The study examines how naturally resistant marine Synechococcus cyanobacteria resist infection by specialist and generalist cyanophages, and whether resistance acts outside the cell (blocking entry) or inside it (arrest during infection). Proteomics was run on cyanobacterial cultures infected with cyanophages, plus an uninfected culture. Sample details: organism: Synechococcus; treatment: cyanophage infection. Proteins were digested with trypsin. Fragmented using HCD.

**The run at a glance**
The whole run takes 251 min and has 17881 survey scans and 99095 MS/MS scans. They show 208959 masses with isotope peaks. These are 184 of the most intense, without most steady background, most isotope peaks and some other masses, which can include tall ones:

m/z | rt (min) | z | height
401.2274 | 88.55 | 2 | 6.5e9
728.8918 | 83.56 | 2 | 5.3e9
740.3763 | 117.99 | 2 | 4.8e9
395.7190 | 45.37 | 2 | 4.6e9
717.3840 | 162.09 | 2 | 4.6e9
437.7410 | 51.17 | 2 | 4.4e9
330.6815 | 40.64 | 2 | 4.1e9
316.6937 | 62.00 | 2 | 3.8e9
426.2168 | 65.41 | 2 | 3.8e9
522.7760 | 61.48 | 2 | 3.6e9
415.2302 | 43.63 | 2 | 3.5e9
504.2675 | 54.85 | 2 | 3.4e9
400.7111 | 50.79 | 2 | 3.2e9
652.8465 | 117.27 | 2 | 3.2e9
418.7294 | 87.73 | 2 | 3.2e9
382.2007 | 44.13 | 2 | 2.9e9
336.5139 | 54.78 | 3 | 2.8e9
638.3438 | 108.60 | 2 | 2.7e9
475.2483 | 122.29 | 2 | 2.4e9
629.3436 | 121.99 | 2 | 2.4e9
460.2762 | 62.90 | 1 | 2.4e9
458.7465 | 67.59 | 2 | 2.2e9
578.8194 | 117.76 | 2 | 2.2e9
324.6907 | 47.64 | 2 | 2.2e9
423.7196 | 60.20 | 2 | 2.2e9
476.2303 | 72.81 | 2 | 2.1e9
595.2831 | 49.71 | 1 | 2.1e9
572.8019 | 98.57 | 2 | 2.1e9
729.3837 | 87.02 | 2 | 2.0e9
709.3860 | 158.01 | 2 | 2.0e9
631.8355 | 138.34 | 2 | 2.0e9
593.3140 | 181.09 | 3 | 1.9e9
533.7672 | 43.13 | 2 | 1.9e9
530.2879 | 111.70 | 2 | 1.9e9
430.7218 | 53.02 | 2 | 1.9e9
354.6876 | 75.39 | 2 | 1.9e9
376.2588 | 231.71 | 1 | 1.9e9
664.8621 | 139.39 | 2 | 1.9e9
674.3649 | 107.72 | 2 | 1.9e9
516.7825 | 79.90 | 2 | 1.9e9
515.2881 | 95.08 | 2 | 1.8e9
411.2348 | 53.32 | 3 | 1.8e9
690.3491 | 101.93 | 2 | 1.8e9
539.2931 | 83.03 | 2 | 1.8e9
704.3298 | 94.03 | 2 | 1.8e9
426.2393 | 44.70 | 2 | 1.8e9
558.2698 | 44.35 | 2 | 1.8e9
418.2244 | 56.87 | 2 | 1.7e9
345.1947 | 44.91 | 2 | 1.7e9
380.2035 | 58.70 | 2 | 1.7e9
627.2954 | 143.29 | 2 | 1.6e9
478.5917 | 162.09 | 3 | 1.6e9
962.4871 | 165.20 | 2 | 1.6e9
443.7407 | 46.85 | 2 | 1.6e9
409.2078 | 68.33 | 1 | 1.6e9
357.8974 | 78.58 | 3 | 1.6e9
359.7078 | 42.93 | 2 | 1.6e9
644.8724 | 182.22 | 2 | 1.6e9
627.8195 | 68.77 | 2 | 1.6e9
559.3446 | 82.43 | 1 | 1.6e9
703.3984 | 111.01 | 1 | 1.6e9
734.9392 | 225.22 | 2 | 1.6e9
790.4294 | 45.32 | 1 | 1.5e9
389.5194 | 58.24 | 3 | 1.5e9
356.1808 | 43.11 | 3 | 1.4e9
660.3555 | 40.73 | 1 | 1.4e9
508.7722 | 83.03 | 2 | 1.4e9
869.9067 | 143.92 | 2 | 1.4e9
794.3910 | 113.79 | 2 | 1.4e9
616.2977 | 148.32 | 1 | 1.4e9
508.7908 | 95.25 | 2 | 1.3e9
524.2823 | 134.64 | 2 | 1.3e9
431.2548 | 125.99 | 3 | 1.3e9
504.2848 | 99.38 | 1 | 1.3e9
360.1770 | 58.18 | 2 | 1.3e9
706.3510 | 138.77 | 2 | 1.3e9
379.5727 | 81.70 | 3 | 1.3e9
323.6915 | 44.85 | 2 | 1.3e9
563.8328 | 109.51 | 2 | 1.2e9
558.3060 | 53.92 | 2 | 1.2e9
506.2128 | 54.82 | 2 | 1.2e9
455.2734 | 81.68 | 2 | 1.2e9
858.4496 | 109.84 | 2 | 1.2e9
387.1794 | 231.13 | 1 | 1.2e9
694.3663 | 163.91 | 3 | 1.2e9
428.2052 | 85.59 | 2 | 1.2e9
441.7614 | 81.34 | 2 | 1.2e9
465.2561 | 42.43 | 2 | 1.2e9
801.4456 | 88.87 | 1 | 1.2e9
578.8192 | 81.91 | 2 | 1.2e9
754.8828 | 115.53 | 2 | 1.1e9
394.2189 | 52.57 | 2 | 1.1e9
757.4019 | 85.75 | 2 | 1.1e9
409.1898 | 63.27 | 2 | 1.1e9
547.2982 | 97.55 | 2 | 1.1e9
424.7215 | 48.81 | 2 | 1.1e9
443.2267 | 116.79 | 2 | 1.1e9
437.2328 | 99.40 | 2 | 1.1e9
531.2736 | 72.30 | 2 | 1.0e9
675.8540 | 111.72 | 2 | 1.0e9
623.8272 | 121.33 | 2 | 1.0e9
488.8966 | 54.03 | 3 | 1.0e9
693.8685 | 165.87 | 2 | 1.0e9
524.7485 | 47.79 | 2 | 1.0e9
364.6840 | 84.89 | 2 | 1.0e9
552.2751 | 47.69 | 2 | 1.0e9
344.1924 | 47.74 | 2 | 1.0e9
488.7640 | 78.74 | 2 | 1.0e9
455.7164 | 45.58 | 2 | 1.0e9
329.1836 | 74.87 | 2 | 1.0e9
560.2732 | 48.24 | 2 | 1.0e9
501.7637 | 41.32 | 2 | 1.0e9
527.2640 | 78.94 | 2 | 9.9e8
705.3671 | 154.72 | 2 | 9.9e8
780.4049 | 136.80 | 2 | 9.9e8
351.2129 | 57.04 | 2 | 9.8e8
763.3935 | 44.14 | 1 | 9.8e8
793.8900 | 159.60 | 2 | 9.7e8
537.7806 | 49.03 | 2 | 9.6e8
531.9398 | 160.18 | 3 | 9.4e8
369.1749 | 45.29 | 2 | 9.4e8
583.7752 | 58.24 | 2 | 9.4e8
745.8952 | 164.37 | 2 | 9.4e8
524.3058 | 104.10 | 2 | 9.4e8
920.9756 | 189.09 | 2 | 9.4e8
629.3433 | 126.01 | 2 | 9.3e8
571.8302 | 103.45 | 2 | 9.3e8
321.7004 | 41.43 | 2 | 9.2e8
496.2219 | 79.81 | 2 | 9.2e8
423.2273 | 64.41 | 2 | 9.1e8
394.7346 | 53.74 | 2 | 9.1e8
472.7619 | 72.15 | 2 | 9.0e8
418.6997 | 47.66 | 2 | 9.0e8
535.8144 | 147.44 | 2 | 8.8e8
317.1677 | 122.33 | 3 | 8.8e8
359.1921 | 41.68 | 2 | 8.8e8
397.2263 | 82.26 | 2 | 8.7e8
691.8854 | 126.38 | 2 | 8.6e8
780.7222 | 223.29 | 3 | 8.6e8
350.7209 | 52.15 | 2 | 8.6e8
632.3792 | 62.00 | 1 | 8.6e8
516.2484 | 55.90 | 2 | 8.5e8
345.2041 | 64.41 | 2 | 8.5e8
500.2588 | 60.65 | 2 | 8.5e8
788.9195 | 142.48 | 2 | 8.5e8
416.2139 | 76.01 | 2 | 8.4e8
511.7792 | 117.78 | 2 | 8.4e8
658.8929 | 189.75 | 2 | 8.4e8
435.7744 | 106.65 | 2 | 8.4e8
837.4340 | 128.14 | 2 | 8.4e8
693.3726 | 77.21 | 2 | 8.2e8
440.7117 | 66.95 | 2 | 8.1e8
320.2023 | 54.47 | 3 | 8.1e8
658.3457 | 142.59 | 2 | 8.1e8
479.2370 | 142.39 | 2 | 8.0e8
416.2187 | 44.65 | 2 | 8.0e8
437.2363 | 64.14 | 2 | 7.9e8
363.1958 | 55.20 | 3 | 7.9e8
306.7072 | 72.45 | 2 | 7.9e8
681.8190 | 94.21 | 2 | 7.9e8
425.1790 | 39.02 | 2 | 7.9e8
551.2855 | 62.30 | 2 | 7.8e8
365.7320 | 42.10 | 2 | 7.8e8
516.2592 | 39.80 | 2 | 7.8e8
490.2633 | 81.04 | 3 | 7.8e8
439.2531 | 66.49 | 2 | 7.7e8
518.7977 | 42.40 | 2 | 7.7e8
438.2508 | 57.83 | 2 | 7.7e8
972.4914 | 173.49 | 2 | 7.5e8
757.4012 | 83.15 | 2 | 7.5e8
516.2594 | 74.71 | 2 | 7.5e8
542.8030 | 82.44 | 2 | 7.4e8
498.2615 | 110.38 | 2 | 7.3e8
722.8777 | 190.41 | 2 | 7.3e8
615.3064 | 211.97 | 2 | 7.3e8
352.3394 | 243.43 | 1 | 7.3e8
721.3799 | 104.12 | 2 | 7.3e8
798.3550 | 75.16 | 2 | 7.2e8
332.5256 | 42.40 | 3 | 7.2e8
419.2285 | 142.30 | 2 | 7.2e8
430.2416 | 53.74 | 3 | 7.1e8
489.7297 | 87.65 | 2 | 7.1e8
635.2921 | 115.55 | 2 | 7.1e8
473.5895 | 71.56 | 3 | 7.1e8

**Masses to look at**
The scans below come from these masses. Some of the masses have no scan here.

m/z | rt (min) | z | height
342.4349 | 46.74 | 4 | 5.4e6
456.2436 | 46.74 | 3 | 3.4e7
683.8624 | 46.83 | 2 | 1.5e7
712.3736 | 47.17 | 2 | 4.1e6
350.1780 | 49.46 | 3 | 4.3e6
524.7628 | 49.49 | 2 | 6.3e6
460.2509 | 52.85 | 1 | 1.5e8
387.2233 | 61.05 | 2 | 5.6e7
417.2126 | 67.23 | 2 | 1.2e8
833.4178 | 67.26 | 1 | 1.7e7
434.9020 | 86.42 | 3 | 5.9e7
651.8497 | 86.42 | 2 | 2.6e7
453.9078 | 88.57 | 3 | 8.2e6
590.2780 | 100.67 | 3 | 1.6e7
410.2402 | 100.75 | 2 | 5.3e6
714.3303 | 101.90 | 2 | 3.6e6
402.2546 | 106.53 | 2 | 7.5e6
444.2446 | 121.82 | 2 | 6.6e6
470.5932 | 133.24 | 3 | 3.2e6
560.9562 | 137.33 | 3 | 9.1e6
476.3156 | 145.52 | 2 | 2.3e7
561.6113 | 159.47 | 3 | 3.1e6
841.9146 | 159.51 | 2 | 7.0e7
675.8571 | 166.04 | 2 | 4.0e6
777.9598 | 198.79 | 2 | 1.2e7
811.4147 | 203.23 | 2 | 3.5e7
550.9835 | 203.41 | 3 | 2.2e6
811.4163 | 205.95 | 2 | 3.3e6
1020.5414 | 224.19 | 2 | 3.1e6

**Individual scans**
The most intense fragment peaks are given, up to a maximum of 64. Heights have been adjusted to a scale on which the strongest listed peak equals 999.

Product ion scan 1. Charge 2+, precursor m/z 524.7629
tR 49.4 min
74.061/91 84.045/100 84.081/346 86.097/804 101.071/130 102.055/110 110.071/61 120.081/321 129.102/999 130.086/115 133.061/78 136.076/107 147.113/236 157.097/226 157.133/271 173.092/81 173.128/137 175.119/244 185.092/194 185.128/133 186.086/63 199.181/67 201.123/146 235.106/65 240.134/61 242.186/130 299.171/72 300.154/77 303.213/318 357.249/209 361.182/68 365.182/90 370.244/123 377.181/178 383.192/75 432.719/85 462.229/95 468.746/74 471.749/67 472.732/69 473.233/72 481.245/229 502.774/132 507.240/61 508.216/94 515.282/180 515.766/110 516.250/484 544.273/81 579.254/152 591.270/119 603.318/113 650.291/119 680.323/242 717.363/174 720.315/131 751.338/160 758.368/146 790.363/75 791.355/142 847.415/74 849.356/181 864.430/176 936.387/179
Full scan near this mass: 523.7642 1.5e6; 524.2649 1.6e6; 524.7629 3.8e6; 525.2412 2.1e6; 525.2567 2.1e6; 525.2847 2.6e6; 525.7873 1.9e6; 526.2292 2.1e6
Candidate: SPFNANDKR (0.99)
Peak labels:
84.08: K-NH3 immonium
120.08: F immonium
157.10: a2
175.12: y1
185.09: b2
303.21: y2
432.72: y7^2
472.73: y8-NH3^2
473.23: y8-NH3^2 iso1
481.25: y8^2
516.25: prec-NH3^2
603.32: y5
717.36: y6
864.43: y7

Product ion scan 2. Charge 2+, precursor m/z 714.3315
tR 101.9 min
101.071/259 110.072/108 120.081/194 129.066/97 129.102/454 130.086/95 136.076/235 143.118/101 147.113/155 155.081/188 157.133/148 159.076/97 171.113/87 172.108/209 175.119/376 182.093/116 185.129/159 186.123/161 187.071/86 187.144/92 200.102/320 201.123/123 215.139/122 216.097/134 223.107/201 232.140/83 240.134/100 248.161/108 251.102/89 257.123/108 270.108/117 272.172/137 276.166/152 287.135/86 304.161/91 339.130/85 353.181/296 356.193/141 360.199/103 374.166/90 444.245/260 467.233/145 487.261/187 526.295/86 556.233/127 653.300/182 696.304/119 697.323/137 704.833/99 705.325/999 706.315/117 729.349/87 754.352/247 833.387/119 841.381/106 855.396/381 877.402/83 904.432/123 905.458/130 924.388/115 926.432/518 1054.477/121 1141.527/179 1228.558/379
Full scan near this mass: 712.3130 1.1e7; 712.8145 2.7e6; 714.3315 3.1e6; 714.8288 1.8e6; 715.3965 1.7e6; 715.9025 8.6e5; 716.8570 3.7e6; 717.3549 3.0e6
Candidate: QASSQATTWYER (0.99)
Peak labels:
101.07: a1
136.08: Y immonium
159.08: int(AS)
172.11: a2
175.12: y1
182.09: b2-H2O
200.10: b2
216.10: int(SQ)
270.11: b3-NH3
287.14: b3
304.16: y2
374.17: b4
556.23: b6-NH3
653.30: y4
705.33: prec-H2O^2
754.35: y5
855.40: y6
926.43: y7
1141.53: y9
1228.56: y10

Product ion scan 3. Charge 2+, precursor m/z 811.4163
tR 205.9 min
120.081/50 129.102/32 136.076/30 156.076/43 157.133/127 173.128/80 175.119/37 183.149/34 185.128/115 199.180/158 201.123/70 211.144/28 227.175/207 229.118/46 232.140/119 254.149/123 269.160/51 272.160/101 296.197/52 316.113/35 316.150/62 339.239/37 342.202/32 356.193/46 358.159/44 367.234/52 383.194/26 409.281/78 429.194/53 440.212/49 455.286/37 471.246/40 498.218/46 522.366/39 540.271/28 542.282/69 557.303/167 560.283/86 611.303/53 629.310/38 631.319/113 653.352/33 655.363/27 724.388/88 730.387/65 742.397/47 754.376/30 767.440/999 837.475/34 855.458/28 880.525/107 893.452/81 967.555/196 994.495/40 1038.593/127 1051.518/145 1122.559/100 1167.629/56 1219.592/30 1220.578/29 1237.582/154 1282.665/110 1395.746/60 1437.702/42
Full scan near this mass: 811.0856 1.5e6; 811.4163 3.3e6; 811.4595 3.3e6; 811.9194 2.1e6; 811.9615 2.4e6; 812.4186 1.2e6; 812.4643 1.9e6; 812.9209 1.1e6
Candidate: ALSIDAGTYVAGFSHL (0.99)
Peak labels:
120.08: F immonium
136.08: Y immonium
157.13: a2
185.13: b2
254.15: b3-H2O
269.16: y2
272.16: b3
316.15: int(SID)
356.19: y3
367.23: b4-H2O
560.28: y5
631.32: y6
730.39: y7
893.45: y8
994.50: y9
1051.52: y10
1122.56: y11
1237.58: y12
1437.70: y14

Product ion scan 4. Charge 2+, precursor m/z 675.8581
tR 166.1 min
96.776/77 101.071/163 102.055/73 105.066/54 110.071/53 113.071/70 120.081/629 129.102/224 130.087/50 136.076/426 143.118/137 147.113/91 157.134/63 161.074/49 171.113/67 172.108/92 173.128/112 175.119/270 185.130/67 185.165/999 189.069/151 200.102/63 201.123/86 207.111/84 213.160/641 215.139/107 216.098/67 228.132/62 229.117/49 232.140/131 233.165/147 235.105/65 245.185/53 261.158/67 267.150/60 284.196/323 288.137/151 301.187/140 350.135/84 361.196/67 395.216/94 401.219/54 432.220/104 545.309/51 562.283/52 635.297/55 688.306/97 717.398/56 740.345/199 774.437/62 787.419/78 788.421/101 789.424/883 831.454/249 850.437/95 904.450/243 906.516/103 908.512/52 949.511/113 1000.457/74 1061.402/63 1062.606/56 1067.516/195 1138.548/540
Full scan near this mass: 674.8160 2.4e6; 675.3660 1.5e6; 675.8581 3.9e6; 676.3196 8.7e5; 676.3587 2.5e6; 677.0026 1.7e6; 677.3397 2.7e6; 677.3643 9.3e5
Candidate: VIAYDPFIAADR (0.99)
Peak labels:
120.08: F immonium
136.08: Y immonium
157.13: int(IA-CO)
175.12: y1
185.13: int(IA)
185.17: a2
207.11: int(AY-CO)
213.16: b2
233.17: int(FI-CO)
235.11: int(AY)
261.16: int(FI)
284.20: b3
350.14: int(AYD)
395.22: y7^2
432.22: y4
545.31: y5
562.28: b5
789.42: y7
904.45: y8
1067.52: y9
1138.55: y10

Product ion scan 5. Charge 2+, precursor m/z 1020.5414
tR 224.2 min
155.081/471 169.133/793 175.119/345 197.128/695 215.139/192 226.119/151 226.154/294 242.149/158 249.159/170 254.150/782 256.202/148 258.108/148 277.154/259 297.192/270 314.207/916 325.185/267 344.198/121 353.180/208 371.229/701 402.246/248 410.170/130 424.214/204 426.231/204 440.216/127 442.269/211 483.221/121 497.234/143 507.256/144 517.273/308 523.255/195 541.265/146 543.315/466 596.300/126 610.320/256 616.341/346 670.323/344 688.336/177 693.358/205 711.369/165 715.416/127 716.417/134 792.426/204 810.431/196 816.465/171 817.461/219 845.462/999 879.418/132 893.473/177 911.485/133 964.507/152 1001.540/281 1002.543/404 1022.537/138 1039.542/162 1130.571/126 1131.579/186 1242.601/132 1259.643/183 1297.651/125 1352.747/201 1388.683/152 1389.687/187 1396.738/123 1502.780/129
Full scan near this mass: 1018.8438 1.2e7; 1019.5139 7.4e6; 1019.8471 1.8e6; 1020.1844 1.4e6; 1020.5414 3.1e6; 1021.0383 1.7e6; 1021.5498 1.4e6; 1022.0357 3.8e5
Candidate: LYYTFPVGENLTVTAGPVV (0.99)
Peak labels:
226.12: int(AGP)
249.16: a2
254.15: int(PVG)
277.15: b2
314.21: y3
325.19: int(AGPV)
344.20: int(FPV)
371.23: y4
440.22: b3
442.27: y5
497.23: int(PVGEN)
523.26: b4-H2O
541.27: b4
543.32: y6
610.32: int(PVGENL)
670.32: b5-H2O
688.34: b5
1297.65: b11
1352.75: y14

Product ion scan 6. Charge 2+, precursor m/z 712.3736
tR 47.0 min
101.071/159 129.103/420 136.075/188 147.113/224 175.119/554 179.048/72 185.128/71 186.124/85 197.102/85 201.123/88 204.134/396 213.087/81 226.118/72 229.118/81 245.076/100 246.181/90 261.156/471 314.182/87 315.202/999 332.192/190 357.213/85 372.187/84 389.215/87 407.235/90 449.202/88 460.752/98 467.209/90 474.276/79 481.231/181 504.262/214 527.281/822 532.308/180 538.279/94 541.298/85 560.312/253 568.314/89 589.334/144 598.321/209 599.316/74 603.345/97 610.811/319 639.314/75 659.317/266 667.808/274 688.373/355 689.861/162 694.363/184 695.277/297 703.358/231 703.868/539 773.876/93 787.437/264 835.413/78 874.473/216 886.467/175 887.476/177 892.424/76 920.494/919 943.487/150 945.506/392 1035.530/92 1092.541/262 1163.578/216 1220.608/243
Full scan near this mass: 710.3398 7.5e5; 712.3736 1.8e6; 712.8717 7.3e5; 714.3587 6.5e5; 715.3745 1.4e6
Candidate: GRH(+57.02)EGQVASLQGK (0.20); GRHE(+57.02)GQVASLQGK (0.10); something unlisted (0.70)
Peak labels (top candidate):
101.07: Q immonium
129.10: y1-H2O
147.11: y1
186.12: y2-H2O
197.10: b2-NH3
204.13: y2
314.18: y3-H2O
332.19: y3
481.23: b9-H2O^2
532.31: y5
603.35: y6
610.81: b11^2
639.31: b12^2
703.36: prec-H2O^2
1092.54: b10
1220.61: b11

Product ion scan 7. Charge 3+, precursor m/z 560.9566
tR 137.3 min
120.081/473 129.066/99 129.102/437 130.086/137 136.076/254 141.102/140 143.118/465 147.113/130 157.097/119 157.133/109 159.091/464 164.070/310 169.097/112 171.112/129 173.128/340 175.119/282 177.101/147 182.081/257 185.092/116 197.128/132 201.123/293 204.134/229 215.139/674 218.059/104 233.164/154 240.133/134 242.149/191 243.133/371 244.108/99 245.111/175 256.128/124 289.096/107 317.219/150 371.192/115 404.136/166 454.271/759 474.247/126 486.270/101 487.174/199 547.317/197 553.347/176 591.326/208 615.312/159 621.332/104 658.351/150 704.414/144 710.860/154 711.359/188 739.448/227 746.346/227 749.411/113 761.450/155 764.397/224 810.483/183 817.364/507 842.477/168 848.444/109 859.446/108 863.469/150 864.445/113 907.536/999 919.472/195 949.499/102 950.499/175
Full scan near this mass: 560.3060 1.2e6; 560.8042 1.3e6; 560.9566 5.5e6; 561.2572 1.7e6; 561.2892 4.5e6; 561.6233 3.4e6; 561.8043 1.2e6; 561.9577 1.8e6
Candidate: LEQC(+57.02)GWPASVHVIGK (0.99)
Peak labels:
129.10: y1-H2O
130.09: y1-NH3
147.11: y1
159.09: W immonium
204.13: y2
215.14: a2
243.13: b2
256.13: int(PAS)
317.22: y3
371.19: b3
404.14: int(C(+57.02)GW)
454.27: y9^2
547.32: y10^2
553.35: y5
591.33: int(PASVHV)
710.86: y13-H2O^2
711.36: y13-NH3^2
739.45: y7
810.48: y8
907.54: y9

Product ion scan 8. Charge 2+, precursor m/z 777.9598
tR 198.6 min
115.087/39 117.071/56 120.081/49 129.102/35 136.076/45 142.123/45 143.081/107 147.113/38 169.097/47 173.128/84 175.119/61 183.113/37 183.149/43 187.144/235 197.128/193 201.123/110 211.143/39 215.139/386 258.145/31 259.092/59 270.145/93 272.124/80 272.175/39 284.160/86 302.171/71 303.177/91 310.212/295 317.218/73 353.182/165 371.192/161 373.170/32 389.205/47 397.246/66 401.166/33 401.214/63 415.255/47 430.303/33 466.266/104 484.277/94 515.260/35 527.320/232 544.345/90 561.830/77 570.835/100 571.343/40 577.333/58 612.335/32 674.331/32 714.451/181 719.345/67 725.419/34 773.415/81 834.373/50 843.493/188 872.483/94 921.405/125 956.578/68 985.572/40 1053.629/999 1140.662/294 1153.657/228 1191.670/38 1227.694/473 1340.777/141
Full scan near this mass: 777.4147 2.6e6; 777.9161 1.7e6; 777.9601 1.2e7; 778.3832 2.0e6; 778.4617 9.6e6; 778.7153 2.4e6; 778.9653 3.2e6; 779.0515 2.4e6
Candidate: ITISSPIEGLNLGLK (0.99)
Peak labels:
129.10: y1-H2O
147.11: y1
173.13: int(IS-CO)
183.11: int(IS-H2O)
183.15: int(PI-CO)
187.14: a2
197.13: b2-H2O
201.12: int(IS)
211.14: int(PI)
215.14: b2
272.12: int(SSP)
284.16: int(TIS-H2O)
302.17: int(TIS)
310.21: b3-H2O
317.22: y3
389.21: int(TISS)
397.25: b4-H2O
415.26: b4
430.30: y4
484.28: b5-H2O
527.32: y10^2
544.35: y5
561.83: y11-H2O^2
570.84: y11^2
714.45: y7
843.49: y8
956.58: y9
1053.63: y10
1140.66: y11
1227.69: y12
1340.78: y13

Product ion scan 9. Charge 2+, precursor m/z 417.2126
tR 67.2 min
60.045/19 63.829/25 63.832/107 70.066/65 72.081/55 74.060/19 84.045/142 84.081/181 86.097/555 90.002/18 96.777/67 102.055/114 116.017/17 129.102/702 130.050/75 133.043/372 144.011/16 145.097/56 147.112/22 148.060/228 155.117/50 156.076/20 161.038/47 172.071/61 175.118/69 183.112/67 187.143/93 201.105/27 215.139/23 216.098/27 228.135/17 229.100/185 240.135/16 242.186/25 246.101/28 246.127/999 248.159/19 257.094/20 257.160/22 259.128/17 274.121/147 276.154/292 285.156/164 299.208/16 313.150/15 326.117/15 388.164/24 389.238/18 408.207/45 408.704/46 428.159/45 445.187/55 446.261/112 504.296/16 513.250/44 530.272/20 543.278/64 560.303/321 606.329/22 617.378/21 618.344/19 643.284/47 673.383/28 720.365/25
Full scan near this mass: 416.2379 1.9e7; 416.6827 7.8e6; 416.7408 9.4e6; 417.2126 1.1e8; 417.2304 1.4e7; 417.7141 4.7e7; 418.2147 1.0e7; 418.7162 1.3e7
Candidate: C(+57.02)LNGLKE (0.99)
Peak labels:
84.05: E-H2O immonium
84.08: K-NH3 immonium
86.10: L/I immonium
102.06: E immonium
130.05: y1-H2O
133.04: a1
148.06: y1
172.07: int(NG)
228.14: int(LN)
242.19: int(LK)
246.13: a2
259.13: y2-NH3
274.12: b2
276.15: y2
285.16: int(LNG)
299.21: int(GLK)
388.16: b3
389.24: y3
408.21: prec-H2O^2
408.70: prec-NH3^2
428.16: b4-NH3
445.19: b4
446.26: y4
543.28: y5-NH3
560.30: y5
673.38: y6

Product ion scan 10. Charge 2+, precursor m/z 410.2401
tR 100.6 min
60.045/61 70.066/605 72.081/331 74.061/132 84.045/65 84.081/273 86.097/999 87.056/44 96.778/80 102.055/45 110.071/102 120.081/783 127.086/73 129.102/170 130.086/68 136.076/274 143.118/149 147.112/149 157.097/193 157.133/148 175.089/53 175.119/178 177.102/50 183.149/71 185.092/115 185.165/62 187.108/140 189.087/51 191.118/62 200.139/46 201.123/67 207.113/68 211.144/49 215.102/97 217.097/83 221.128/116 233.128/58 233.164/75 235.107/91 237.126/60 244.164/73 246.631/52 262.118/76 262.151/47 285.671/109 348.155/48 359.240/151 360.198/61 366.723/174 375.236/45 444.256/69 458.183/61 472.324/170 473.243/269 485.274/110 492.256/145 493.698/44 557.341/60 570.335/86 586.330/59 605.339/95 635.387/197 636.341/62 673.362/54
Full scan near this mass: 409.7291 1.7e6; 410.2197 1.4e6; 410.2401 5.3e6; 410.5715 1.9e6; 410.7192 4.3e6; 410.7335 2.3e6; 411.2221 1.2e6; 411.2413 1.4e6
Candidate: SPYLLAR (0.70); something unlisted (0.30)
Peak labels:
60.05: a1
70.07: P immonium
86.10: L/I immonium
136.08: Y immonium
157.10: a2
175.12: y1
185.09: b2
348.16: b3
359.24: y3
366.72: y6^2
472.32: y4
635.39: y5

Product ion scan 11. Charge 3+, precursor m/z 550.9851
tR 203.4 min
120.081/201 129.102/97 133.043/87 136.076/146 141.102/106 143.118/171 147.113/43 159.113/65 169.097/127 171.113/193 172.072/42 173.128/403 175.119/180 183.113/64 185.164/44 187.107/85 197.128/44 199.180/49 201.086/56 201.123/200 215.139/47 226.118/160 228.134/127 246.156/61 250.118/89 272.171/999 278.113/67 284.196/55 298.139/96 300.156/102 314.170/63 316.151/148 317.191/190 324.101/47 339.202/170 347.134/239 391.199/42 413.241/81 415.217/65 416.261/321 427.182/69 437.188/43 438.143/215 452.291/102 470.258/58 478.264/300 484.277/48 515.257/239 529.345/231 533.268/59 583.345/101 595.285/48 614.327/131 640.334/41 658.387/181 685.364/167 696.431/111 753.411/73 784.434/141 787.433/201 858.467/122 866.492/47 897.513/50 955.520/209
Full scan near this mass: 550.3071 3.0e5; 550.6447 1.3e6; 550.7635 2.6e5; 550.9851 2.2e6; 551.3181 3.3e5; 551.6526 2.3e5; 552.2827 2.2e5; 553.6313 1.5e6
Candidate: VAELLGLPAEELVAAR (0.99)
Peak labels:
143.12: a2
171.11: b2
175.12: y1
246.16: y2
284.20: int(LLG)
298.14: int(PAE)
300.16: b3
314.17: int(AEL)
317.19: y3
339.20: int(GLPA)
413.24: b4
416.26: y4
427.18: int(PAEE)
478.26: y9^2
529.35: y5
583.35: b6
658.39: y6
696.43: b7
787.43: y7
858.47: y8
955.52: y9

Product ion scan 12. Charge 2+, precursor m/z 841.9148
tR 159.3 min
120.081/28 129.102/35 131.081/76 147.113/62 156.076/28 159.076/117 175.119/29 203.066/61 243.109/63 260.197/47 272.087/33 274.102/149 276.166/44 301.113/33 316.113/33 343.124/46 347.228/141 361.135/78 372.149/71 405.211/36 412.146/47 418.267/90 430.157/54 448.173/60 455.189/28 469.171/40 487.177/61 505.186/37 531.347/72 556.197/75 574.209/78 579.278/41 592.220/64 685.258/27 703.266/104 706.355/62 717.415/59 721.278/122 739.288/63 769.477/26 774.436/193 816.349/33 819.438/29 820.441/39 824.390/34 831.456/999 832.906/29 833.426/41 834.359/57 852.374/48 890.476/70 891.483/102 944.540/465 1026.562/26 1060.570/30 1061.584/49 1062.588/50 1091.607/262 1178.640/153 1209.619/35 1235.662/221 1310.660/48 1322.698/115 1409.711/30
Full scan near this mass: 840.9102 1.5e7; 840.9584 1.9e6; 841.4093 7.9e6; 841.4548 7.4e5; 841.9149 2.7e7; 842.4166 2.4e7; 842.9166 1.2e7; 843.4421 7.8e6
Candidate: SADSSGSFIGGGELASLK (0.99)
Peak labels:
120.08: F immonium
129.10: y1-H2O
131.08: a2
147.11: y1
159.08: b2
203.07: int(DS)
260.20: y2
274.10: b3
301.11: int(GGGE)
343.12: b4-H2O
347.23: y3
361.14: b4
405.21: int(GSFI)
418.27: y4
430.16: b5-H2O
448.17: b5
487.18: b6-H2O
505.19: b6
531.35: y5
574.21: b7-H2O
592.22: b7
717.42: y7
721.28: b8-H2O
739.29: b8
774.44: y8
831.46: y9
832.91: prec-H2O^2
834.36: b9-H2O
852.37: b9
944.54: y10
1091.61: y11
1178.64: y12
1235.66: y13
1322.70: y14
1409.71: y15

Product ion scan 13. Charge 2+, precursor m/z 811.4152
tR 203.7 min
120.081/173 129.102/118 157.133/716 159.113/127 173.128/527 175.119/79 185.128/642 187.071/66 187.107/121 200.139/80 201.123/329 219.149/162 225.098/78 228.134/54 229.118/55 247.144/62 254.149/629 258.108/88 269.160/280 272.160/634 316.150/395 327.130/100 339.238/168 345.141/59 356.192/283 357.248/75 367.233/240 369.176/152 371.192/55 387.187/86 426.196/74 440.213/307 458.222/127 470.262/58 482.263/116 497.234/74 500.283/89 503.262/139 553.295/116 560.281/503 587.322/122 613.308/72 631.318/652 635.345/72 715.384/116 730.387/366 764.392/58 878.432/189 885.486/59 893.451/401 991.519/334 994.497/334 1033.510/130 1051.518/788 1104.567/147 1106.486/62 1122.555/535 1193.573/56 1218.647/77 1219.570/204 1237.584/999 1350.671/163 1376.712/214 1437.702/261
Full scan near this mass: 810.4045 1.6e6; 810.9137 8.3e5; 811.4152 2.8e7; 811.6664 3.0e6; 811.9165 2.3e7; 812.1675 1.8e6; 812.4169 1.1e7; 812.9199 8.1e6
The same precursor as scan 3, but 2 min earlier. Shared peaks include scan 3's y6, y7, y8, y9, y10, y11, y12 and y14.
Candidate: ALSIDAGTYVAGFSHL (0.99)
Peak labels:
120.08: F immonium
157.13: a2
173.13: int(LS-CO)
185.13: b2
187.07: int(DA)
201.12: int(LS)
225.10: int(SH)
228.13: int(VAG)
229.12: int(ID)
254.15: b3-H2O
269.16: y2
272.16: b3
316.15: int(SID)
345.14: int(DAGT)
356.19: y3
367.23: b4-H2O
387.19: int(SIDA)
482.26: b5-H2O
503.26: y4
553.30: b6-H2O
560.28: y5
613.31: y6-H2O
631.32: y6
730.39: y7
893.45: y8
994.50: y9
1033.51: y10-H2O
1051.52: y10
1122.56: y11
1219.57: y12-H2O
1237.58: y12
1350.67: y13
1437.70: y14

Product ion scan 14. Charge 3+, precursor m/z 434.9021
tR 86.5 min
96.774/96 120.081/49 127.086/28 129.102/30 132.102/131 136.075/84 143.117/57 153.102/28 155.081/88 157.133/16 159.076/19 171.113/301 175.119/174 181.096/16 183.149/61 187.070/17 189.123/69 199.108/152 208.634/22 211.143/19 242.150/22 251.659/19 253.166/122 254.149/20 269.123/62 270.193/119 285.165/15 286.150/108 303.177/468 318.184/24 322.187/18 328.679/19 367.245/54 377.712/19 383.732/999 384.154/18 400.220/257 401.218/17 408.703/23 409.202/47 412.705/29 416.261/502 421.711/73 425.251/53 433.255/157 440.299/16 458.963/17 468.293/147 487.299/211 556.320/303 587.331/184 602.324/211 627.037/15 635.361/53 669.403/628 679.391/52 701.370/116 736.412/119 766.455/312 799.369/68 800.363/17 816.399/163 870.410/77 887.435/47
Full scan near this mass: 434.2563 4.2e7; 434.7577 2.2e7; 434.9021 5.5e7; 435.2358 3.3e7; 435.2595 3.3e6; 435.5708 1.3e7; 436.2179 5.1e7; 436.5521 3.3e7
Candidate: LRYPGNDAIQR (0.99)
Peak labels:
127.09: b2-NH3^2
136.08: Y immonium
175.12: y1
208.63: y3^2
253.17: b2-NH3
269.12: int(PGN)
270.19: b2
285.17: b5-H2O^2
286.15: y2-NH3
303.18: y2
408.70: b7^2
416.26: y3
433.26: b3
487.30: y4
587.33: b5
602.32: y5
701.37: b6
799.37: b7-NH3
816.40: b7
870.41: b8-NH3
887.44: b8

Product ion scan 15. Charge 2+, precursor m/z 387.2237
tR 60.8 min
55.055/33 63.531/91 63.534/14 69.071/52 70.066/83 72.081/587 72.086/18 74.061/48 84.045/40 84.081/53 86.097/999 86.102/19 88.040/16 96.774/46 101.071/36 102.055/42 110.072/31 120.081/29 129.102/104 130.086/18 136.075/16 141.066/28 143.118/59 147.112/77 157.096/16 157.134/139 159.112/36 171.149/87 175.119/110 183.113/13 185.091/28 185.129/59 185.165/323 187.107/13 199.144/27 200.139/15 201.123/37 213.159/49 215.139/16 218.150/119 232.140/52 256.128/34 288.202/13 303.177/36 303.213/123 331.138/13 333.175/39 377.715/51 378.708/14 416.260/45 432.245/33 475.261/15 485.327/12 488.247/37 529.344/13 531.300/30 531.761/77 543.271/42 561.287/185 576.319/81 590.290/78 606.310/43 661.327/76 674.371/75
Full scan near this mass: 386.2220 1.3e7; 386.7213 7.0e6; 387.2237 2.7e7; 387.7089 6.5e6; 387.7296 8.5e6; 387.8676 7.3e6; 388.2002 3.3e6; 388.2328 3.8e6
Candidate: VLEVDAK (0.99)
Peak labels:
72.08: V immonium
84.05: E-H2O immonium
84.08: K-NH3 immonium
86.10: L/I immonium
88.04: D immonium
102.06: E immonium
129.10: y1-H2O
130.09: y1-NH3
147.11: y1
185.17: a2
200.14: y2-H2O
201.12: y2-NH3
213.16: b2
218.15: y2
333.18: y3
378.71: prec-NH3^2
432.25: y4
543.27: y5-H2O
561.29: y5
674.37: y6

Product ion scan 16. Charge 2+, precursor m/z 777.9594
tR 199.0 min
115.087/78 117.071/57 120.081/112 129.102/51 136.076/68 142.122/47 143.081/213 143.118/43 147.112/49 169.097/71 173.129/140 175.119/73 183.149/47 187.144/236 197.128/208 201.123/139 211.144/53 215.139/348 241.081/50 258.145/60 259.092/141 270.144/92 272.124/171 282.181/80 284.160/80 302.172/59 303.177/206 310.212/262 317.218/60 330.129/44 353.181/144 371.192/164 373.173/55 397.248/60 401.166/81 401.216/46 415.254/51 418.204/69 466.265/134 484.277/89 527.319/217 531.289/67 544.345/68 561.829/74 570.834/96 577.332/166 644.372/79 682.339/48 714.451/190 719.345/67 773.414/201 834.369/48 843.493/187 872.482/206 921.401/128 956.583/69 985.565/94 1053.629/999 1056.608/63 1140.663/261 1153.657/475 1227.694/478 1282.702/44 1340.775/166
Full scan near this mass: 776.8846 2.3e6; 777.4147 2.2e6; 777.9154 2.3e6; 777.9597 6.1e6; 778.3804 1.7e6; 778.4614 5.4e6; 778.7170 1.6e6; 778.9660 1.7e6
The same precursor as scan 8 and at about the same time. Recurring here: that scan's y8, y9, y10, y10^2, y11, y11^2, y12 and y13.
Candidate: ITISSPIEGLNLGLK (0.99)
Peak labels:
129.10: y1-H2O
147.11: y1
173.13: int(IS-CO)
183.15: int(PI-CO)
187.14: a2
197.13: b2-H2O
201.12: int(IS)
211.14: int(PI)
215.14: b2
272.12: int(SSP)
284.16: int(TIS-H2O)
302.17: int(TIS)
310.21: b3-H2O
317.22: y3
397.25: b4-H2O
415.25: b4
484.28: b5-H2O
527.32: y10^2
544.35: y5
561.83: y11-H2O^2
570.83: y11^2
714.45: y7
843.49: y8
956.58: y9
1053.63: y10
1140.66: y11
1227.69: y12
1340.78: y13

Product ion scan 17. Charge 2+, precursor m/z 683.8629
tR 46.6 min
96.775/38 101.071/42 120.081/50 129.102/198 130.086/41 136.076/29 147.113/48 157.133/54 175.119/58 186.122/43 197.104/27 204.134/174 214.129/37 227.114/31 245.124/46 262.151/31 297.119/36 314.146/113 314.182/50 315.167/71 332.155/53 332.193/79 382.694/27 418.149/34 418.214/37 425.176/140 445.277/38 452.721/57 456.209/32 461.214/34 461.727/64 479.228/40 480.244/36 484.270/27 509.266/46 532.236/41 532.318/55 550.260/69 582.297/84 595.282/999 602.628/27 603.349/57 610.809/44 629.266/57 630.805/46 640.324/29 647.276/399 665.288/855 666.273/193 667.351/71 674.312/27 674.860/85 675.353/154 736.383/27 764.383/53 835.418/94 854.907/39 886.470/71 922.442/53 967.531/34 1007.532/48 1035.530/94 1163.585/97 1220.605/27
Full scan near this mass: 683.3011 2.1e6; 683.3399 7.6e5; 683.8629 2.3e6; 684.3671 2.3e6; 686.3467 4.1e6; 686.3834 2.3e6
Candidate: GRHEGQVASLQGK (0.99)
Peak labels:
101.07: Q immonium
129.10: y1-H2O
130.09: y1-NH3
147.11: y1
186.12: y2-H2O
197.10: b2-NH3
204.13: y2
214.13: b2
314.18: y3-H2O
315.17: y3-NH3
332.19: y3
382.69: b7^2
418.21: b8^2
445.28: y4
452.72: b9-H2O^2
461.73: b9^2
509.27: b10-H2O^2
582.30: b11^2
603.35: y6
610.81: b12^2
674.86: prec-H2O^2
675.35: prec-NH3^2
736.38: a7
764.38: b7
835.42: b8
922.44: b9
1007.53: a10
1035.53: b10
1163.59: b11
1220.61: b12

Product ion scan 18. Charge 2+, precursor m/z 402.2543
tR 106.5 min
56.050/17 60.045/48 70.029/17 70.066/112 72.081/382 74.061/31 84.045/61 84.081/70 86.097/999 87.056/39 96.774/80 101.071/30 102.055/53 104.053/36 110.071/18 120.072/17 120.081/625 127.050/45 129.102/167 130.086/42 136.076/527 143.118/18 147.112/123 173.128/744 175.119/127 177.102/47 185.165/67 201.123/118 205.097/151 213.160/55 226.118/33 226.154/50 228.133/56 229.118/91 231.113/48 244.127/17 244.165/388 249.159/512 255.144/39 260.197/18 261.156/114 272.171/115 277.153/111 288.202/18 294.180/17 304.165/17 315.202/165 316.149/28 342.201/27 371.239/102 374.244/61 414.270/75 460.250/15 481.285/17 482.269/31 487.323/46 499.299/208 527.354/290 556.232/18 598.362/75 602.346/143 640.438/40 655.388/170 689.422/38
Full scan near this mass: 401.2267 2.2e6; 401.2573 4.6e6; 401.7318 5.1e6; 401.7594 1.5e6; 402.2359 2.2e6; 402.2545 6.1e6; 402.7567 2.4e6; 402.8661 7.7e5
Candidate: YILVAPK (0.99)
Peak labels:
70.07: P immonium
72.08: V immonium
84.08: K-NH3 immonium
86.10: L/I immonium
129.10: y1-H2O
130.09: y1-NH3
136.08: Y immonium
147.11: y1
185.17: int(LV-CO)
213.16: int(LV)
226.15: y2-H2O
244.17: y2
249.16: a2
277.15: b2
315.20: y3
414.27: y4
527.35: y5
640.44: y6

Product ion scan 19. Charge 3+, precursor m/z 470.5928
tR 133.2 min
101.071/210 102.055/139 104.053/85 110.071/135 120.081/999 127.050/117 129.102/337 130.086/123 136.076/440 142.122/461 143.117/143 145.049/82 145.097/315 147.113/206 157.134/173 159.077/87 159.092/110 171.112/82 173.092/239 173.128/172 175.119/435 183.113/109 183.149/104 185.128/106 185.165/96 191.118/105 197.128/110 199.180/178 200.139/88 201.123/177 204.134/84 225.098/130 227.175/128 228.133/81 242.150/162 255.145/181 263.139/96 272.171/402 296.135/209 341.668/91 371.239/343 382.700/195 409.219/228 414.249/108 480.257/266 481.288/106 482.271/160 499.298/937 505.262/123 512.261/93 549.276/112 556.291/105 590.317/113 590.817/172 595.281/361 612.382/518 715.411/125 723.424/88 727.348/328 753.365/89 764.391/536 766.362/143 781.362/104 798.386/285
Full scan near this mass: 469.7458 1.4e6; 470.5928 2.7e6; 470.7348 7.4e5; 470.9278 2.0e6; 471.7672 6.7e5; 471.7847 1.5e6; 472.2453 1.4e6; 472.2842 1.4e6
Candidate: SHAIFNGAIQVPR (0.99)
Peak labels:
101.07: Q immonium
110.07: H immonium
120.08: F immonium
157.13: int(AI-CO)
175.12: y1
185.13: int(AI)
197.13: int(VP)
200.14: int(QV-CO)
225.10: b2
228.13: int(QV)
242.15: int(IQ)
255.15: y2-NH3
272.17: y2
296.14: b3
371.24: y3
409.22: b4
481.29: y4-H2O
482.27: y4-NH3
499.30: y4
556.29: b5
612.38: y5
727.35: b7
781.36: b8-NH3
798.39: b8

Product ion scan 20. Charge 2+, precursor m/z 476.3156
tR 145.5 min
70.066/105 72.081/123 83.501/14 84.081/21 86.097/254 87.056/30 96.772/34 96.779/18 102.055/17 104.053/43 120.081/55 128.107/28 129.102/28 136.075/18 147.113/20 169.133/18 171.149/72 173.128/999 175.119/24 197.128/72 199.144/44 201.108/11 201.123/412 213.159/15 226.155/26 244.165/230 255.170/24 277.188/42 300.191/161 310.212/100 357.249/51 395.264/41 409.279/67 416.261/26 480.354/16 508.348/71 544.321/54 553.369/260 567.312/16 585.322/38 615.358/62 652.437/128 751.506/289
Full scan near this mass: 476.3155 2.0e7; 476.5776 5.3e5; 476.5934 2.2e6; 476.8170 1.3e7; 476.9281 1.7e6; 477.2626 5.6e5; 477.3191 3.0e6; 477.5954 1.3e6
Candidate: SIVVPVLPK (0.99)
Peak labels:
70.07: P immonium
72.08: V immonium
84.08: K-NH3 immonium
86.10: L/I immonium
129.10: y1-H2O
147.11: y1
169.13: int(VP-CO)
171.15: int(VV-CO)
173.13: a2
197.13: int(VP)
199.14: int(VV)
201.12: b2
213.16: int(IV)
226.16: y2-H2O
244.17: y2
277.19: y5^2
300.19: b3
310.21: int(PVL)
357.25: y3
395.26: int(VVPV)
409.28: int(IVVP)
553.37: y5
652.44: y6
751.51: y7

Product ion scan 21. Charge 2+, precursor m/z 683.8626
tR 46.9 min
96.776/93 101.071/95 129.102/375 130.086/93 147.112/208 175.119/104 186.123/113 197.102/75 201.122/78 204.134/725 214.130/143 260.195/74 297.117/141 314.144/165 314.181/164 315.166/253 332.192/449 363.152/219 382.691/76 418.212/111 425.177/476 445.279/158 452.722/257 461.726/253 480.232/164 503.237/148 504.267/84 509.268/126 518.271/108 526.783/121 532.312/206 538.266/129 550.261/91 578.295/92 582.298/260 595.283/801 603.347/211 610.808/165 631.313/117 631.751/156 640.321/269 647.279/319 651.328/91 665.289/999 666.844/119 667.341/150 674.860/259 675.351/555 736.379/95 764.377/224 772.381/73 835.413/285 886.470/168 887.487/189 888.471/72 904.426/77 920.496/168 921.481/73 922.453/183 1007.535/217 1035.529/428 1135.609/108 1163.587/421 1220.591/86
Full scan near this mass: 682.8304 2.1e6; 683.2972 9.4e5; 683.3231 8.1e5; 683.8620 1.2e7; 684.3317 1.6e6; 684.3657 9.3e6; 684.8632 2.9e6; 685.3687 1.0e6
Same precursor as scan 17 and at about the same time. The peaks in common include scan 17's b11, b11^2, b12^2, y1, y2, y3, y4 and y6.
Candidate: GRHEGQVASLQGK (0.99)
Peak labels:
101.07: Q immonium
129.10: y1-H2O
130.09: y1-NH3
147.11: y1
186.12: y2-H2O
197.10: b2-NH3
201.12: int(SL)
204.13: y2
214.13: b2
314.18: y3-H2O
315.17: y3-NH3
332.19: y3
382.69: b7^2
418.21: b8^2
445.28: y4
452.72: b9-H2O^2
461.73: b9^2
480.23: b4
509.27: b10-H2O^2
518.27: b10^2
532.31: y5
582.30: b11^2
603.35: y6
610.81: b12^2
674.86: prec-H2O^2
675.35: prec-NH3^2
736.38: a7
764.38: b7
835.41: b8
887.49: y9
904.43: b9-H2O
922.45: b9
1007.54: a10
1035.53: b10
1163.59: b11

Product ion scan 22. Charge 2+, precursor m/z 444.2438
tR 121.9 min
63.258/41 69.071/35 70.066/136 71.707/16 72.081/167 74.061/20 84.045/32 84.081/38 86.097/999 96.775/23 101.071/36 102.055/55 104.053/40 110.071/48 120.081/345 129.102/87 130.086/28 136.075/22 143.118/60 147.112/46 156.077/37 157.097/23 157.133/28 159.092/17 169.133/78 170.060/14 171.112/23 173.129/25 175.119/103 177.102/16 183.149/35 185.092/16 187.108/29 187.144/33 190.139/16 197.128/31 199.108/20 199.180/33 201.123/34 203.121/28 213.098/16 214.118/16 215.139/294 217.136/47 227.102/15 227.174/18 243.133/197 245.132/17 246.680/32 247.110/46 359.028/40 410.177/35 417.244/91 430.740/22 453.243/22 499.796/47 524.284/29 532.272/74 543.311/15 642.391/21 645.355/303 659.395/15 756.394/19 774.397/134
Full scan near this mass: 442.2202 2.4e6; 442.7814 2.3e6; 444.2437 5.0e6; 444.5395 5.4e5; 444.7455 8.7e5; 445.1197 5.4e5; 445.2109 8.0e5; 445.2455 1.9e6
Candidate: IELDLER (0.98)
Peak labels:
84.05: E-H2O immonium
86.10: L/I immonium
102.06: E immonium
175.12: y1
215.14: a2
243.13: b2
417.24: y3
532.27: y4
645.36: y5
756.39: y6-H2O
774.40: y6

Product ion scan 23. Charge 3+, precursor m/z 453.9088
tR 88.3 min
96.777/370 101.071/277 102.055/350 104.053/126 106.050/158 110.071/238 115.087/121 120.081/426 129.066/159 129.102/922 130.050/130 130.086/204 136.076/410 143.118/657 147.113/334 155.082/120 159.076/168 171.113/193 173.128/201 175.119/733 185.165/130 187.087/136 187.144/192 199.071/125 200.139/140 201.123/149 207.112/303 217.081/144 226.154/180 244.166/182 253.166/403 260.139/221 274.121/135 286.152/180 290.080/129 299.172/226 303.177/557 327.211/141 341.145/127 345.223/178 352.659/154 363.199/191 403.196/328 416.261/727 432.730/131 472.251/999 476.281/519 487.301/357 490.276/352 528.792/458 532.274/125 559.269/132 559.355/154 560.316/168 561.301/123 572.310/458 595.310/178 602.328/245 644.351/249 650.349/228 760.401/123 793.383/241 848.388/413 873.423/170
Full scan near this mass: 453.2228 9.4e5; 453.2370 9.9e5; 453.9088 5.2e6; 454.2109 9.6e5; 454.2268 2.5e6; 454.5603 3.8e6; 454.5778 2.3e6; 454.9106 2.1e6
Relative to scan 14, the neutral mass is about 57.02 Da heavier. Recurring here: that scan's y1, y2, y3, y4 and y5. Moved by the same mass: scan 14's b2 to 327.21, b3 to 490.28, b5 to 644.35, b7 to 873.42.
Candidate: (+57.02)-LRYPGNDAIQR (0.85); something unlisted (0.15)
Peak labels:
101.07: Q immonium
136.08: Y immonium
143.12: a1
171.11: b1
175.12: y1
286.15: y2-NH3
303.18: y2
327.21: b2
416.26: y3
487.30: y4
490.28: b3
595.31: y10^2
602.33: y5
644.35: b5
873.42: b7

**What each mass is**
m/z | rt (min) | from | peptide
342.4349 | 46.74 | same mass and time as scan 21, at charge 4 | GRHEGQVASLQGK
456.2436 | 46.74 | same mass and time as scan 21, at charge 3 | GRHEGQVASLQGK
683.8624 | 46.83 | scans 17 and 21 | GRHEGQVASLQGK
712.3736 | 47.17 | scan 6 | GRH(+57.02)EGQVASLQGK (only a guess)
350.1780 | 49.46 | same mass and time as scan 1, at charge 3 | SPFNANDKR
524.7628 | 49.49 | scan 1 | SPFNANDKR
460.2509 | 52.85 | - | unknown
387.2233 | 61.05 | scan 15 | VLEVDAK
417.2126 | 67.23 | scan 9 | C(+57.02)LNGLKE
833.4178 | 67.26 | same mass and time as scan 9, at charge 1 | C(+57.02)LNGLKE
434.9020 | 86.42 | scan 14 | LRYPGNDAIQR
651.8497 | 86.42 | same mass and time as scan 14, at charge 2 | LRYPGNDAIQR
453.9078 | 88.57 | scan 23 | (+57.02)-LRYPGNDAIQR
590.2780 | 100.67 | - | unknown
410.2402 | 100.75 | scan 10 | SPYLLAR (uncertain)
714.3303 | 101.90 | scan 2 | QASSQATTWYER
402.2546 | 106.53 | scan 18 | YILVAPK
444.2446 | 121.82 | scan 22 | IELDLER
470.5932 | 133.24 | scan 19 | SHAIFNGAIQVPR
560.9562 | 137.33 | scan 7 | LEQC(+57.02)GWPASVHVIGK
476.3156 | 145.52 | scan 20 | SIVVPVLPK
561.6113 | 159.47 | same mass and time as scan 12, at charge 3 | SADSSGSFIGGGELASLK
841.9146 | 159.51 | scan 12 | SADSSGSFIGGGELASLK
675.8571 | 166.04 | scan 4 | VIAYDPFIAADR
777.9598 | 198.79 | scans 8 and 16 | ITISSPIEGLNLGLK
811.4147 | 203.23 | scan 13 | ALSIDAGTYVAGFSHL
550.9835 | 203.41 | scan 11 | VAELLGLPAEELVAAR
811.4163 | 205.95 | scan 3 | ALSIDAGTYVAGFSHL
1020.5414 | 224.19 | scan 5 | LYYTFPVGENLTVTAGPVV